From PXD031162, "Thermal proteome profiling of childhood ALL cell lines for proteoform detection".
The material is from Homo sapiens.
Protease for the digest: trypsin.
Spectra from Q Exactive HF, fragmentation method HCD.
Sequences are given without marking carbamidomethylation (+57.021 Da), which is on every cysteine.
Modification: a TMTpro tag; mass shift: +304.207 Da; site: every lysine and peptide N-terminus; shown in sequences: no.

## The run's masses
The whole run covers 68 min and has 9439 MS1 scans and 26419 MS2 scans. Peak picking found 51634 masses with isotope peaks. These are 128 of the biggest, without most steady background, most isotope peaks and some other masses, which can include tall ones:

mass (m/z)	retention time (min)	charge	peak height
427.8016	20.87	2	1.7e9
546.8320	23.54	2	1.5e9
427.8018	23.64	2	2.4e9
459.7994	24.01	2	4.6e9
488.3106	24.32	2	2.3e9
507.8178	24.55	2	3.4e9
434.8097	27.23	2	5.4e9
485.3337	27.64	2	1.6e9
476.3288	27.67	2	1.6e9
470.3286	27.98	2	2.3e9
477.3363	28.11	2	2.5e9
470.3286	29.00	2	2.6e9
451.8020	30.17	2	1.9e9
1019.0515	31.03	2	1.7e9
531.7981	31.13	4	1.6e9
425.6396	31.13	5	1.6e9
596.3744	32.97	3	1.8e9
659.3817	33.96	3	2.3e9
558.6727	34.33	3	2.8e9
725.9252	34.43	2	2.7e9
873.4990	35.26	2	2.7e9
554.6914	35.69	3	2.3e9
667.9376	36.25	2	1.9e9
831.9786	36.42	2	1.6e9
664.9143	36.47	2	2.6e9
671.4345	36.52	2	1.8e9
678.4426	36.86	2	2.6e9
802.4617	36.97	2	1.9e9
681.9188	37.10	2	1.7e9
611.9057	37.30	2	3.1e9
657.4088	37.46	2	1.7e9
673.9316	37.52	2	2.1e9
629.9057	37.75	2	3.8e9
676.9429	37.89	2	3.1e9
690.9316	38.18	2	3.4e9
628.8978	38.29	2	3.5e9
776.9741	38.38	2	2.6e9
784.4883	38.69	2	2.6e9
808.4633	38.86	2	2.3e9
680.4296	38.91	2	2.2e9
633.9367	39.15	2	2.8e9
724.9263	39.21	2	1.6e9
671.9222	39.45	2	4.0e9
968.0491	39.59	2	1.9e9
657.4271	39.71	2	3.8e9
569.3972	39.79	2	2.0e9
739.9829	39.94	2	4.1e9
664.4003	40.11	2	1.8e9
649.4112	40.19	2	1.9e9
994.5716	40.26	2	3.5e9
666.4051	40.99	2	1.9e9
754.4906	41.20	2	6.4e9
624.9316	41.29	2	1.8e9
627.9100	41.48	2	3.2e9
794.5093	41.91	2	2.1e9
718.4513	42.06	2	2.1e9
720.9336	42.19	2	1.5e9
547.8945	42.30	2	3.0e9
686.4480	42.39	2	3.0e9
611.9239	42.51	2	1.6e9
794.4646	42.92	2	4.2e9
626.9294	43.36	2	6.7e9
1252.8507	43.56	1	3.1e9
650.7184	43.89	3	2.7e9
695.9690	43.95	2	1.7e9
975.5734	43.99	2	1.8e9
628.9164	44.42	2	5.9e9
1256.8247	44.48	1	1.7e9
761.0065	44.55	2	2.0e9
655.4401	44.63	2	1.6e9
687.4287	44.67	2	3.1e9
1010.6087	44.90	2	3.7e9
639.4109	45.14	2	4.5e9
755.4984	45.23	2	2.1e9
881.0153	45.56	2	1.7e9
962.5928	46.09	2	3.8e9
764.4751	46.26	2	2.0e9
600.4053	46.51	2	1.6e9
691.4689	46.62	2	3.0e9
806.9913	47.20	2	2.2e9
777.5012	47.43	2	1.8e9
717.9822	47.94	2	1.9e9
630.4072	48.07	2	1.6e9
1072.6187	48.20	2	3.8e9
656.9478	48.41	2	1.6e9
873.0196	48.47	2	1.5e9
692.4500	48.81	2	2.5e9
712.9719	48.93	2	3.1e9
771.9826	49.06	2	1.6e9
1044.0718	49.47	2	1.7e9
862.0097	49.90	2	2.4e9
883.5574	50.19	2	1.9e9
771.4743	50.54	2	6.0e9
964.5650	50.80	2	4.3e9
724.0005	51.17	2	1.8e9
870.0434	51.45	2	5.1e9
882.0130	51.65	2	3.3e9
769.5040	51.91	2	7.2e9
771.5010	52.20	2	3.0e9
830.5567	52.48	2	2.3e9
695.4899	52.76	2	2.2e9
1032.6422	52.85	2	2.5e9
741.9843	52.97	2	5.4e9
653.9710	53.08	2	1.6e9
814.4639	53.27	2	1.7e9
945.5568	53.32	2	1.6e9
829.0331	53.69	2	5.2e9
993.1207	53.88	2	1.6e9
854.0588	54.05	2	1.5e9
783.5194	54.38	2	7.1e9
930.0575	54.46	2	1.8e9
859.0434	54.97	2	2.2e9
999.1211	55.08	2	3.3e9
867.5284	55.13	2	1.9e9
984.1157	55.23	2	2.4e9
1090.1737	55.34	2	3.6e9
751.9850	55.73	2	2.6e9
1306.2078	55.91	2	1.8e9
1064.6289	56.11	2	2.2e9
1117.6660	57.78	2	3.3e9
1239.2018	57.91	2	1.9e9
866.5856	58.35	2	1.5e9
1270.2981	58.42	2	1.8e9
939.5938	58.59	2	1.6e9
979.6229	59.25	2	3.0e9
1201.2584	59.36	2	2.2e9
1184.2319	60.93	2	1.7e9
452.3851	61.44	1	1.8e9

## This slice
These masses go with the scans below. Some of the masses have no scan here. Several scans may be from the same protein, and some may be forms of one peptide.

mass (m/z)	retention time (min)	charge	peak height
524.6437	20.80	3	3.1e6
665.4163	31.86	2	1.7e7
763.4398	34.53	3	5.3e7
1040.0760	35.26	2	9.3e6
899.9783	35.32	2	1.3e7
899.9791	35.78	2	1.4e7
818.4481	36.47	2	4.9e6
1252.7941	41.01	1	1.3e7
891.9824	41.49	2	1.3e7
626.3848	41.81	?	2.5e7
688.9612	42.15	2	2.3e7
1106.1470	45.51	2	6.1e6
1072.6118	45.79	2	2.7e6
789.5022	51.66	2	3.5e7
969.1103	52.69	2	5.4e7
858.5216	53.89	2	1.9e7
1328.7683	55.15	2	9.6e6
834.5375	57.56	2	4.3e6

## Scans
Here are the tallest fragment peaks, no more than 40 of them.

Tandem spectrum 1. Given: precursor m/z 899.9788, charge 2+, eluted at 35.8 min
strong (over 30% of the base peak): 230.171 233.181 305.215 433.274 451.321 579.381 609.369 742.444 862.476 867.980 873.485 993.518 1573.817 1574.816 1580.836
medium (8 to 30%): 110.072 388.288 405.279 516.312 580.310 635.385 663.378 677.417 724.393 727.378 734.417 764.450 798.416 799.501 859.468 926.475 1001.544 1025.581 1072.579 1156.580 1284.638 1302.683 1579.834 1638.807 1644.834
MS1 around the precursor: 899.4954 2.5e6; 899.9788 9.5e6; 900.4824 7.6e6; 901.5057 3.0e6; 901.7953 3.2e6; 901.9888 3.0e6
Best candidate: QM[Oxidation]FAQMYQK
Conf.: 99%
Next best: none close
Source protein: Annexin A7 (ANXA7, P20073)
Peak assignments:
* 451.32 = y1+
* 579.38 = y2+
* 742.44 = y3+
* 873.49 = y4+
* 1001.54 = y5+
* 1072.58 = y6+
* 433.27 = b1+
* 580.31 = b2+
* 727.38 = b3+
* 798.42 = b4+
* 926.48 = b5+
* 1302.68 = y8-CH4SO+
* 516.31 = b2-CH4SO+
* 663.38 = b3-CH4SO+
* 734.42 = b4-CH4SO+
* 862.48 = b5-CH4SO+
* 993.52 = b6-CH4SO+
* 1156.58 = b7-CH4SO+
* 1284.64 = b8-CH4SO+
* 405.28 = a1+
* 867.98 = parent-CH4SO++
* 305.22 = whole tag

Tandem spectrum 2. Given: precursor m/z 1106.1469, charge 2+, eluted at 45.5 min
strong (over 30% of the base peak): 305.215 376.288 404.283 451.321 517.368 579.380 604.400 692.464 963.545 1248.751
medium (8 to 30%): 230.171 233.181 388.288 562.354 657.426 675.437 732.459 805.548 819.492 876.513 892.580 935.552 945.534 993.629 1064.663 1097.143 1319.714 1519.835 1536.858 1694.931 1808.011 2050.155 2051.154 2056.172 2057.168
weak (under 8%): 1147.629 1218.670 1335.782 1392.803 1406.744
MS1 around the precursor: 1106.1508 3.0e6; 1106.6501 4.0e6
Best candidate: VLSAGSGSPSATSILQK
Conf.: 99%
Next best: none close
Source protein: Synergin gamma (SYNRG, Q9UMZ2)
Peak assignments:
* 451.32 = y1+
* 579.38 = y2+
* 692.46 = y3+
* 805.55 = y4+
* 892.58 = y5+
* 993.63 = y6+
* 1064.66 = y7+
* 1248.75 = y9+
* 1335.78 = y10+
* 1392.80 = y11+
* 1536.86 = y13+
* 1694.93 = y15+
* 1808.01 = y16+
* 404.28 = b1+
* 517.37 = b2+
* 604.40 = b3+
* 675.44 = b4+
* 732.46 = b5+
* 819.49 = b6+
* 876.51 = b7+
* 963.55 = b8+
* 1147.63 = b10+
* 1218.67 = b11+
* 1319.71 = b12+
* 1406.74 = b13+
* 1519.84 = b14+
* 562.35 = y2-NH3+
* 657.43 = b4-H2O+
* 945.53 = b8-H2O+
* 376.29 = a1+
* 935.55 = a8+
* 1097.14 = parent-H2O++
* 305.22 = whole tag

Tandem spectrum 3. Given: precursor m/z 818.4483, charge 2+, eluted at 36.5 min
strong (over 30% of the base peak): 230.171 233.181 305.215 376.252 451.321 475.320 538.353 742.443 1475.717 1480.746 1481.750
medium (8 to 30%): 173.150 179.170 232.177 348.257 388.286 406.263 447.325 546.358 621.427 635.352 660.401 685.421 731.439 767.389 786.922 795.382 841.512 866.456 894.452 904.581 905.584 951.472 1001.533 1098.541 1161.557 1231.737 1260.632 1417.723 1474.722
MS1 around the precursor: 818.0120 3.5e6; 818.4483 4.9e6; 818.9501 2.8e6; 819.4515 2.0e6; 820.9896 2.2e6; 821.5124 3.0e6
Best candidate: AVCCVGFSK
Conf.: 99%
Next best: none close
Source protein: Echinoderm microtubule-associated protein-like 2 (EML2, O95834)
Peak assignments:
* 451.32 = y1+
* 538.35 = y2+
* 685.42 = y3+
* 742.44 = y4+
* 841.51 = y5+
* 1001.53 = y6+
* 1260.63 = y8+
* 376.25 = b1+
* 475.32 = b2+
* 635.35 = b3+
* 795.38 = b4+
* 894.45 = b5+
* 951.47 = b6+
* 1098.54 = b7+
* 348.26 = a1+
* 447.33 = a2+
* 767.39 = a4+
* 866.46 = a5+
* 305.22 = whole tag

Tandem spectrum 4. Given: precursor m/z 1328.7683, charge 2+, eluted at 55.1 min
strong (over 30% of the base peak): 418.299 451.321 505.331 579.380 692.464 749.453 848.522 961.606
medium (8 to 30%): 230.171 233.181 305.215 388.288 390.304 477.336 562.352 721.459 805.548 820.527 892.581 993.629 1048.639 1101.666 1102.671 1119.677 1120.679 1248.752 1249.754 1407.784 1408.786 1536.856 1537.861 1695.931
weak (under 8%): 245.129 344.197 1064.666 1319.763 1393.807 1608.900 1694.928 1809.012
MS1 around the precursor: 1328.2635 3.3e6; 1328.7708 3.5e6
Best candidate: LSPFVLSAGSGSPSATSILQK as its M+1 isotope
Conf.: 99%
Next best: none close
Source protein: Synergin gamma (SYNRG, Q9UMZ2)
Peak assignments:
* 451.32 = y1+
* 579.38 = y2+
* 692.46 = y3+
* 805.55 = y4+
* 892.58 = y5+
* 993.63 = y6+
* 1064.67 = y7+
* 1248.75 = y9+
* 1536.86 = y13+
* 1694.93 = y15+
* 418.30 = b1+
* 505.33 = b2+
* 749.45 = b4+
* 848.52 = b5+
* 961.61 = b6+
* 1048.64 = b7+
* 1119.68 = b8+
* 1407.78 = b12+
* 562.35 = y2-NH3+
* 1101.67 = b8-H2O+
* 390.30 = a1+
* 477.34 = a2+
* 721.46 = a4+
* 820.53 = a5+
* 1319.76 = parent-NH3++
* 245.13 = int(PF)
* 344.20 = int(PFV)
* 305.22 = whole tag
* 1102.67 = b8-H2O+ isotope
* 1120.68 = b8+ isotope
* 1249.75 = y9+ isotope
* 1408.79 = b12+ isotope
* 1537.86 = y13+ isotope
* 1695.93 = y15+ isotope

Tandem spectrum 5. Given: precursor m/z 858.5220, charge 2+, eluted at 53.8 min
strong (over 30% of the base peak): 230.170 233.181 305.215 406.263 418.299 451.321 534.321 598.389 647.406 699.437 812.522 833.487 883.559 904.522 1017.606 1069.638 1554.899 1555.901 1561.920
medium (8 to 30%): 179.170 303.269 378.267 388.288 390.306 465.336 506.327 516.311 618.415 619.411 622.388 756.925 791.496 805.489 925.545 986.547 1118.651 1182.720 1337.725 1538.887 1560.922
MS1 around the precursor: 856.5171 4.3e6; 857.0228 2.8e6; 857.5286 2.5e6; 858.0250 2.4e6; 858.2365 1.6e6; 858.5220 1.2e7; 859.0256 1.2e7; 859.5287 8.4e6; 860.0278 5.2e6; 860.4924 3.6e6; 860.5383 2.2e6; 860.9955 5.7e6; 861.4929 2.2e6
Best candidate: TQLWALTFK
Conf.: 99%
Next best: none close
Source protein: Mediator of RNA polymerase II transcription subunit 23 (MED23, Q9ULK4)
Peak assignments:
* 451.32 = y1+
* 598.39 = y2+
* 699.44 = y3+
* 812.52 = y4+
* 883.56 = y5+
* 1069.64 = y6+
* 1182.72 = y7+
* 406.26 = b1+
* 534.32 = b2+
* 647.41 = b3+
* 833.49 = b4+
* 904.52 = b5+
* 1017.61 = b6+
* 1118.65 = b7+
* 516.31 = b2-H2O+
* 378.27 = a1+
* 506.33 = a2+
* 619.41 = a3+
* 805.49 = a4+
* 305.22 = whole tag

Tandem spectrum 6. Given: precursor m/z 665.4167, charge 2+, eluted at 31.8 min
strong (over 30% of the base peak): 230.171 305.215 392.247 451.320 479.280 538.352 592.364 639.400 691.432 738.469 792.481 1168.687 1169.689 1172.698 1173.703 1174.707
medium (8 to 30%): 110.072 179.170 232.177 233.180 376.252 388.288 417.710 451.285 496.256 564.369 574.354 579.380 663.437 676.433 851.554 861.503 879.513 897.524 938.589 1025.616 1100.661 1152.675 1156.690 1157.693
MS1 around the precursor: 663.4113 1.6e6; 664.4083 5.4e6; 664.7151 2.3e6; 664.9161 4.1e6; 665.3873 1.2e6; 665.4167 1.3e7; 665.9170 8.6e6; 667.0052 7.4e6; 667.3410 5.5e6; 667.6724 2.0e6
Best candidate: SSLVTSK
Conf.: 99%
Next best: none close
Source protein: Alpha-endosulfine (ENSA, O43768)
Peak assignments:
* 451.32 = y1+
* 538.35 = y2+
* 639.40 = y3+
* 738.47 = y4+
* 851.55 = y5+
* 938.59 = y6+
* 392.25 = b1+
* 479.28 = b2+
* 592.36 = b3+
* 691.43 = b4+
* 792.48 = b5+
* 879.51 = b6+
* 574.35 = b3-H2O+
* 861.50 = b6-H2O+
* 451.29 = a2+
* 564.37 = a3+
* 663.44 = a4+
* 305.22 = whole tag

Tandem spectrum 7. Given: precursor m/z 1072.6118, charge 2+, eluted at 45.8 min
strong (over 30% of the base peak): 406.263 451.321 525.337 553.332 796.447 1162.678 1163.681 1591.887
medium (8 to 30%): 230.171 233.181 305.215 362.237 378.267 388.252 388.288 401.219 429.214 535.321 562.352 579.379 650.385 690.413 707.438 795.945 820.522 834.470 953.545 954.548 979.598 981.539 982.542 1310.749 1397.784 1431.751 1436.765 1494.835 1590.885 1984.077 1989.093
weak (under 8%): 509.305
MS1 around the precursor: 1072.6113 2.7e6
Best candidate: TFPPSFPSGTIQQK as its M+1 isotope
Conf.: 99%
Next best: none close
Source protein: Synergin gamma (SYNRG, Q9UMZ2)
Peak assignments:
* 451.32 = y1+
* 579.38 = y2+
* 707.44 = y3+
* 820.52 = y4+
* 1162.68 = y8+
* 1590.89 = y12+
* 795.95 = y12++
* 406.26 = b1+
* 553.33 = b2+
* 650.39 = b3+
* 834.47 = b5+
* 981.54 = b6+
* 1436.77 = b11+
* 562.35 = y2-NH3+
* 690.41 = y3-NH3+
* 535.32 = b2-H2O+
* 378.27 = a1+
* 525.34 = a2+
* 953.55 = a6+
* 429.21 = int(FPPS)
* 305.22 = whole tag
* 796.45 = y12++ isotope
* 954.55 = a6+ isotope
* 982.54 = b6+ isotope
* 1163.68 = y8+ isotope
* 1591.89 = y12+ isotope

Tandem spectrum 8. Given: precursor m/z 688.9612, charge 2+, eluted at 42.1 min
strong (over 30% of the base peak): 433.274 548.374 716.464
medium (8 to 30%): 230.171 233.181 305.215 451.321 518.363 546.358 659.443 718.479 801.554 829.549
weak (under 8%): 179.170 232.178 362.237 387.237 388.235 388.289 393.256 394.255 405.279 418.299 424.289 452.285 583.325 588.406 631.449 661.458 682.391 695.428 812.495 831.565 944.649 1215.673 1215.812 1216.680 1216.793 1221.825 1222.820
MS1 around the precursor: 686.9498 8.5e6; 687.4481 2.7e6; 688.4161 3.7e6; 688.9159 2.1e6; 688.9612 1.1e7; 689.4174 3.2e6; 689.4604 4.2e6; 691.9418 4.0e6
Best candidate: QIIGIPK
Conf.: 99%
Next best: none close
Source protein: Huntingtin (HTT, P42858)
Peak assignments:
* 451.32 = y1+
* 548.37 = y2+
* 661.46 = y3+
* 718.48 = y4+
* 831.57 = y5+
* 944.65 = y6+
* 433.27 = b1+
* 546.36 = b2+
* 659.44 = b3+
* 716.46 = b4+
* 829.55 = b5+
* 405.28 = a1+
* 518.36 = a2+
* 631.45 = a3+
* 801.55 = a5+
* 305.22 = whole tag

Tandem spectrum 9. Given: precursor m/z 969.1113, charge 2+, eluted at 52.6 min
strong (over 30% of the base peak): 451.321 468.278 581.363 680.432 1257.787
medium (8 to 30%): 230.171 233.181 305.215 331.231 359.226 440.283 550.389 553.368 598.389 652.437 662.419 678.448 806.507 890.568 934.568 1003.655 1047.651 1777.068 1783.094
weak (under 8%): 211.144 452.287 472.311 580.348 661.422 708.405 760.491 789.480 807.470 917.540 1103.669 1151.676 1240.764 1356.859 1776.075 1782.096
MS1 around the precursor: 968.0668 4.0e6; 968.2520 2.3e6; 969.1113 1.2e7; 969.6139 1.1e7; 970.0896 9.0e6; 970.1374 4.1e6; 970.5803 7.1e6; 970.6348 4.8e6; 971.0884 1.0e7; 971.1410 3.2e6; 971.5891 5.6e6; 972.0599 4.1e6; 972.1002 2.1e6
Best candidate: YLVPLLQQQVK
Conf.: 99%
Next best: none close
Source protein: Huntingtin (HTT, P42858)
Peak assignments:
* 451.32 = y1+
* 550.39 = y2+
* 678.45 = y3+
* 806.51 = y4+
* 934.57 = y5+
* 1047.65 = y6+
* 1257.79 = y8+
* 1356.86 = y9+
* 468.28 = b1+
* 581.36 = b2+
* 680.43 = b3+
* 890.57 = b5+
* 1003.66 = b6+
* 661.42 = y3-NH3+
* 789.48 = y4-NH3+
* 917.54 = y5-NH3+
* 1240.76 = y8-NH3+
* 662.42 = b3-H2O+
* 440.28 = a1+
* 553.37 = a2+
* 652.44 = a3+
* 211.14 = int(PL)
* 452.29 = int(PLLQ)
* 580.35 = int(PLLQQ)
* 708.41 = int(PLLQQQ)
* 305.22 = whole tag

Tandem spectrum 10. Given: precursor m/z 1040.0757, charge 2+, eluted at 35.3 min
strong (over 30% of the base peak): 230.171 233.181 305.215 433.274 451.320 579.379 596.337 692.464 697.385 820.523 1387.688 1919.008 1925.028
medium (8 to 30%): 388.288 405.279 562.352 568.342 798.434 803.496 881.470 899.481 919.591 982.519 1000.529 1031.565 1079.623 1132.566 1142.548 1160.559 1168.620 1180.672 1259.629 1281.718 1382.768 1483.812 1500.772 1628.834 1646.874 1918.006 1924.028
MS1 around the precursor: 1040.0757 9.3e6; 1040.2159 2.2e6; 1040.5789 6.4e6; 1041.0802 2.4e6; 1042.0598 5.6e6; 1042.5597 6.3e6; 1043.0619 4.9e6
Best candidate: QYTTTTCVQLQK
Conf.: 99%
Next best: none close
Source protein: Huntingtin (HTT, P42858)
Peak assignments:
* 451.32 = y1+
* 579.38 = y2+
* 692.46 = y3+
* 820.52 = y4+
* 919.59 = y5+
* 1079.62 = y6+
* 1180.67 = y7+
* 1281.72 = y8+
* 1382.77 = y9+
* 1483.81 = y10+
* 1646.87 = y11+
* 433.27 = b1+
* 596.34 = b2+
* 697.39 = b3+
* 798.43 = b4+
* 899.48 = b5+
* 1000.53 = b6+
* 1160.56 = b7+
* 1259.63 = b8+
* 1387.69 = b9+
* 1500.77 = b10+
* 1628.83 = b11+
* 562.35 = y2-NH3+
* 803.50 = y4-NH3+
* 881.47 = b5-H2O+
* 982.52 = b6-H2O+
* 1142.55 = b7-H2O+
* 405.28 = a1+
* 568.34 = a2+
* 1132.57 = a7+
* 1031.57 = parent-NH3++
* 305.22 = whole tag

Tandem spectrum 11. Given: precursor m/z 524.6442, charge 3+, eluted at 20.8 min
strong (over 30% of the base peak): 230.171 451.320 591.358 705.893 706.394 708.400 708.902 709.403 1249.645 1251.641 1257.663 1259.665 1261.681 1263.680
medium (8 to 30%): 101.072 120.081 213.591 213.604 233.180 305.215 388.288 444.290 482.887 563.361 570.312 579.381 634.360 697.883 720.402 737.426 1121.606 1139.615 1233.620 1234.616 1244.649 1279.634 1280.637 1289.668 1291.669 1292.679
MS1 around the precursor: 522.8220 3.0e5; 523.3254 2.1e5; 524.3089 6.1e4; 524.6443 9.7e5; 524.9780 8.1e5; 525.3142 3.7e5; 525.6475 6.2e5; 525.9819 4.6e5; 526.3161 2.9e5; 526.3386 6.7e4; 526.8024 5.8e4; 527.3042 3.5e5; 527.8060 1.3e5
Best candidate: RFEQQQK
Conf.: 90%
Next best: none close
Source protein: Synergin gamma (SYNRG, Q9UMZ2)
Peak assignments:
* 451.32 = y1+
* 579.38 = y2+
* 737.43 = b3+
* 1121.61 = b6+
* 591.36 = b2-NH3+
* 720.40 = b3-NH3+
* 101.07 = imm Q
* 120.08 = imm F
* 305.22 = whole tag

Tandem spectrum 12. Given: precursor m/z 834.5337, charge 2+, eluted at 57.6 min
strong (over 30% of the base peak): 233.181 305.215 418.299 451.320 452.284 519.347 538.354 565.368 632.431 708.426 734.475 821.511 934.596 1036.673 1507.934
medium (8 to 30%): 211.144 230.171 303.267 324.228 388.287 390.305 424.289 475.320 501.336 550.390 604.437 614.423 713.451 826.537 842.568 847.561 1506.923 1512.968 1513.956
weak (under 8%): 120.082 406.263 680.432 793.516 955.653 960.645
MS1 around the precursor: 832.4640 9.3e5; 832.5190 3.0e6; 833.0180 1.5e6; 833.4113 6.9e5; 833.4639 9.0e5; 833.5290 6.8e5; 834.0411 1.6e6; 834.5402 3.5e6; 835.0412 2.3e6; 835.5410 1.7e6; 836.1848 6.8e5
Best candidate: FLE[Methyl]LLPVSK
Conf.: 90%
Next best: none close
Source protein: Mediator of RNA polymerase II transcription subunit 23 (MED23, Q9ULK4)
Peak assignments:
* 451.32 = y1+
* 538.35 = y2+
* 734.48 = y4+
* 847.56 = y5+
* 960.65 = y6+
* 452.28 = b1+
* 565.37 = b2+
* 708.43 = b3+
* 821.51 = b4+
* 934.60 = b5+
* 680.43 = a3+
* 793.52 = a4+
* 211.14 = int(LP)
* 324.23 = int(LLP)
* 120.08 = imm F
* 305.22 = whole tag

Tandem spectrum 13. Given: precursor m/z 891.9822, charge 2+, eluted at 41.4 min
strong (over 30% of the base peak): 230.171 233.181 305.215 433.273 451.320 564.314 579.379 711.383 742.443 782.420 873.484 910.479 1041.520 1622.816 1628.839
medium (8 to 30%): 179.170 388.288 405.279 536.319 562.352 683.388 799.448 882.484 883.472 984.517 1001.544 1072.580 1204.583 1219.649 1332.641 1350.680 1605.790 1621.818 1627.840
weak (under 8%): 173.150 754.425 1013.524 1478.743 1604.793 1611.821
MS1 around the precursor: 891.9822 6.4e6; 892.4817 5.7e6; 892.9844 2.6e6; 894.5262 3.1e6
Compared with scan 1, the neutral mass is about 15.99 Da lighter. Shared peaks include scan 1's b1+, y1+, y2+, y3+, y4+, y5+ and y6+. Moved by the same mass: that scan's b2+ to 564.31, b3+ to 711.38, b4+ to 782.42, b5+ to 910.48.
Best candidate: QMFAQMYQK
Conf.: 99%
Next best: none close
Source protein: Annexin A7 (ANXA7, P20073)
Peak assignments:
* 451.32 = y1+
* 579.38 = y2+
* 742.44 = y3+
* 873.48 = y4+
* 1001.54 = y5+
* 1072.58 = y6+
* 1219.65 = y7+
* 1350.68 = y8+
* 433.27 = b1+
* 564.31 = b2+
* 711.38 = b3+
* 782.42 = b4+
* 910.48 = b5+
* 1041.52 = b6+
* 1204.58 = b7+
* 1332.64 = b8+
* 562.35 = y2-NH3+
* 984.52 = y5-NH3+
* 405.28 = a1+
* 536.32 = a2+
* 683.39 = a3+
* 754.43 = a4+
* 882.48 = a5+
* 1013.52 = a6+
* 883.47 = parent-NH3++
* 305.22 = whole tag

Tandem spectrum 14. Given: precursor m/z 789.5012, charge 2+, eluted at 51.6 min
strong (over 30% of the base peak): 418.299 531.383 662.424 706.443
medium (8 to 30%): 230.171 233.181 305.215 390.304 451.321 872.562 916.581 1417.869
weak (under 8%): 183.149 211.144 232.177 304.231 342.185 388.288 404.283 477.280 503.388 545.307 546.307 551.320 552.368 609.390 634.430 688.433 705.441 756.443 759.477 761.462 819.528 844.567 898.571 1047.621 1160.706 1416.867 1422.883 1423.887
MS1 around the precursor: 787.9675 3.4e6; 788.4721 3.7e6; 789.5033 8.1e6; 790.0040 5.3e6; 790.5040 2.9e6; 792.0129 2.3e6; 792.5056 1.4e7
Best candidate: LLMPLPGTK
Conf.: 99%
Next best: none close
Source protein: Synergin gamma (SYNRG, Q9UMZ2)
Peak assignments:
* 451.32 = y1+
* 552.37 = y2+
* 609.39 = y3+
* 706.44 = y4+
* 819.53 = y5+
* 916.58 = y6+
* 1047.62 = y7+
* 1160.71 = y8+
* 418.30 = b1+
* 531.38 = b2+
* 662.42 = b3+
* 759.48 = b4+
* 872.56 = b5+
* 688.43 = y4-H2O+
* 898.57 = y6-H2O+
* 390.30 = a1+
* 503.39 = a2+
* 634.43 = a3+
* 844.57 = a5+
* 183.15 = int(PL-CO)
* 211.14 = int(PL)
* 342.19 = int(LMP)
* 305.22 = whole tag

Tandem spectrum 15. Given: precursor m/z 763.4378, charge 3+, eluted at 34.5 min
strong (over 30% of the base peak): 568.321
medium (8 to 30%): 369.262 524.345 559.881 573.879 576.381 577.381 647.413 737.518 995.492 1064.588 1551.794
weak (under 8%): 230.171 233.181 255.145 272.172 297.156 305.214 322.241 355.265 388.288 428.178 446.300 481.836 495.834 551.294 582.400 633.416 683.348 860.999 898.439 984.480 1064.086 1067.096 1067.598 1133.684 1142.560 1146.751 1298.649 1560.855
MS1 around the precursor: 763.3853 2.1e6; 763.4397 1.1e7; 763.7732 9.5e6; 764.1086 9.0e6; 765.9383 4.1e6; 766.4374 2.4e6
Best candidate: KPGVGVFPSQDPAQPR
Conf.: 99%
Next best: none close
Source protein: a variant or close relative of Synergin gamma (SYNRG, Q9UMZ2)
Peak assignments:
* 272.17 = y2+
* 568.32 = y5+
* 683.35 = y6+
* 898.44 = y8+
* 995.49 = y9+
* 1142.56 = y10+
* 1298.65 = y12+
* 1551.79 = y15+
* 737.52 = b1+
* 369.26 = b1++
* 446.30 = b3++
* 495.83 = b4++
* 524.35 = b5++
* 1146.75 = b6+
* 573.88 = b6++
* 647.41 = b7++
* 861.00 = b11++
* 255.15 = y2-NH3+
* 551.29 = y5-NH3+
* 297.16 = int(PAQ)
* 428.18 = int(PSQD)
* 305.21 = whole tag

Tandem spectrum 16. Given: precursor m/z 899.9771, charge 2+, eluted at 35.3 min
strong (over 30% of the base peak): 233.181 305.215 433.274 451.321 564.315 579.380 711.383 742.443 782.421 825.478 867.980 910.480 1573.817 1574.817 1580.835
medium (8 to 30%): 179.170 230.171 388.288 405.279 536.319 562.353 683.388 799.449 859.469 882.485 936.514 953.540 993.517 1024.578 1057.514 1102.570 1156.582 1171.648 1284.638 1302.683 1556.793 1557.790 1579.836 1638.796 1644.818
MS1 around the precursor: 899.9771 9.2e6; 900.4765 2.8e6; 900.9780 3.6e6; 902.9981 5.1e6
Same precursor as scan 1. A modification may sit on another residue here, which would move the fragments between the two sites. The peaks in common include that scan's b1+, y1+, y2+ and y3+.
Best candidate: QMFAQM[Oxidation]YQK
Conf.: 99%
Next best: none close
Source protein: Annexin A7 (ANXA7, P20073)
Peak assignments:
* 451.32 = y1+
* 579.38 = y2+
* 742.44 = y3+
* 433.27 = b1+
* 564.32 = b2+
* 711.38 = b3+
* 782.42 = b4+
* 910.48 = b5+
* 1057.51 = b6+
* 562.35 = y2-NH3+
* 825.48 = y4-CH4SO+
* 953.54 = y5-CH4SO+
* 1024.58 = y6-CH4SO+
* 1171.65 = y7-CH4SO+
* 1302.68 = y8-CH4SO+
* 993.52 = b6-CH4SO+
* 1156.58 = b7-CH4SO+
* 1284.64 = b8-CH4SO+
* 405.28 = a1+
* 536.32 = a2+
* 683.39 = a3+
* 882.49 = a5+
* 867.98 = parent-CH4SO++
* 305.22 = whole tag

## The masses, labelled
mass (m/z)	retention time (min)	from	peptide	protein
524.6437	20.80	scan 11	RFEQQQK	SYNRG
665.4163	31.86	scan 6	SSLVTSK	ENSA
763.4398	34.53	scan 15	KPGVGVFPSQDPAQPR	a variant or close relative of SYNRG
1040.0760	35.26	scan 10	QYTTTTCVQLQK	HTT
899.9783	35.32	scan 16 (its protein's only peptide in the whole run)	QMFAQM[Oxidation]YQK	ANXA7 (rests on one peptide)
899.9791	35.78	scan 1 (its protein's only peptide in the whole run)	QM[Oxidation]FAQMYQK	ANXA7 (rests on one peptide)
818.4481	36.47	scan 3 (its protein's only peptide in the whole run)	AVCCVGFSK	EML2 (rests on one peptide)
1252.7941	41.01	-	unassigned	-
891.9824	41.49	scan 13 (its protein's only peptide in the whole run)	QMFAQMYQK	ANXA7 (rests on one peptide)
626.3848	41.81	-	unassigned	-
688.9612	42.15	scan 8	QIIGIPK	HTT
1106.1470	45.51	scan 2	VLSAGSGSPSATSILQK	SYNRG
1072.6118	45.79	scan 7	TFPPSFPSGTIQQK as its M+1 isotope	SYNRG
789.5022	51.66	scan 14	LLMPLPGTK	SYNRG
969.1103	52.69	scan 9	YLVPLLQQQVK	HTT
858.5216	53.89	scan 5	TQLWALTFK	MED23
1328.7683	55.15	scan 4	LSPFVLSAGSGSPSATSILQK as its M+1 isotope	SYNRG
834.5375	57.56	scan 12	FLE[Methyl]LLPVSK	MED23

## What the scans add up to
- Scans 2, 4, 7, 11, 14 and 15: 6 peptides of Synergin gamma (SYNRG, Q9UMZ2) or of its close relatives.
- Scans 5 and 12: 2 peptides of Mediator of RNA polymerase II transcription subunit 23 (MED23, Q9ULK4). These scans cover residues 112-120 and 974-982 of its 1368 residues.
- Scans 8, 9 and 10: 3 peptides of Huntingtin (HTT, P42858). These scans cover residues 320-330, 1435-1446 and 1513-1519 of its 3142 residues.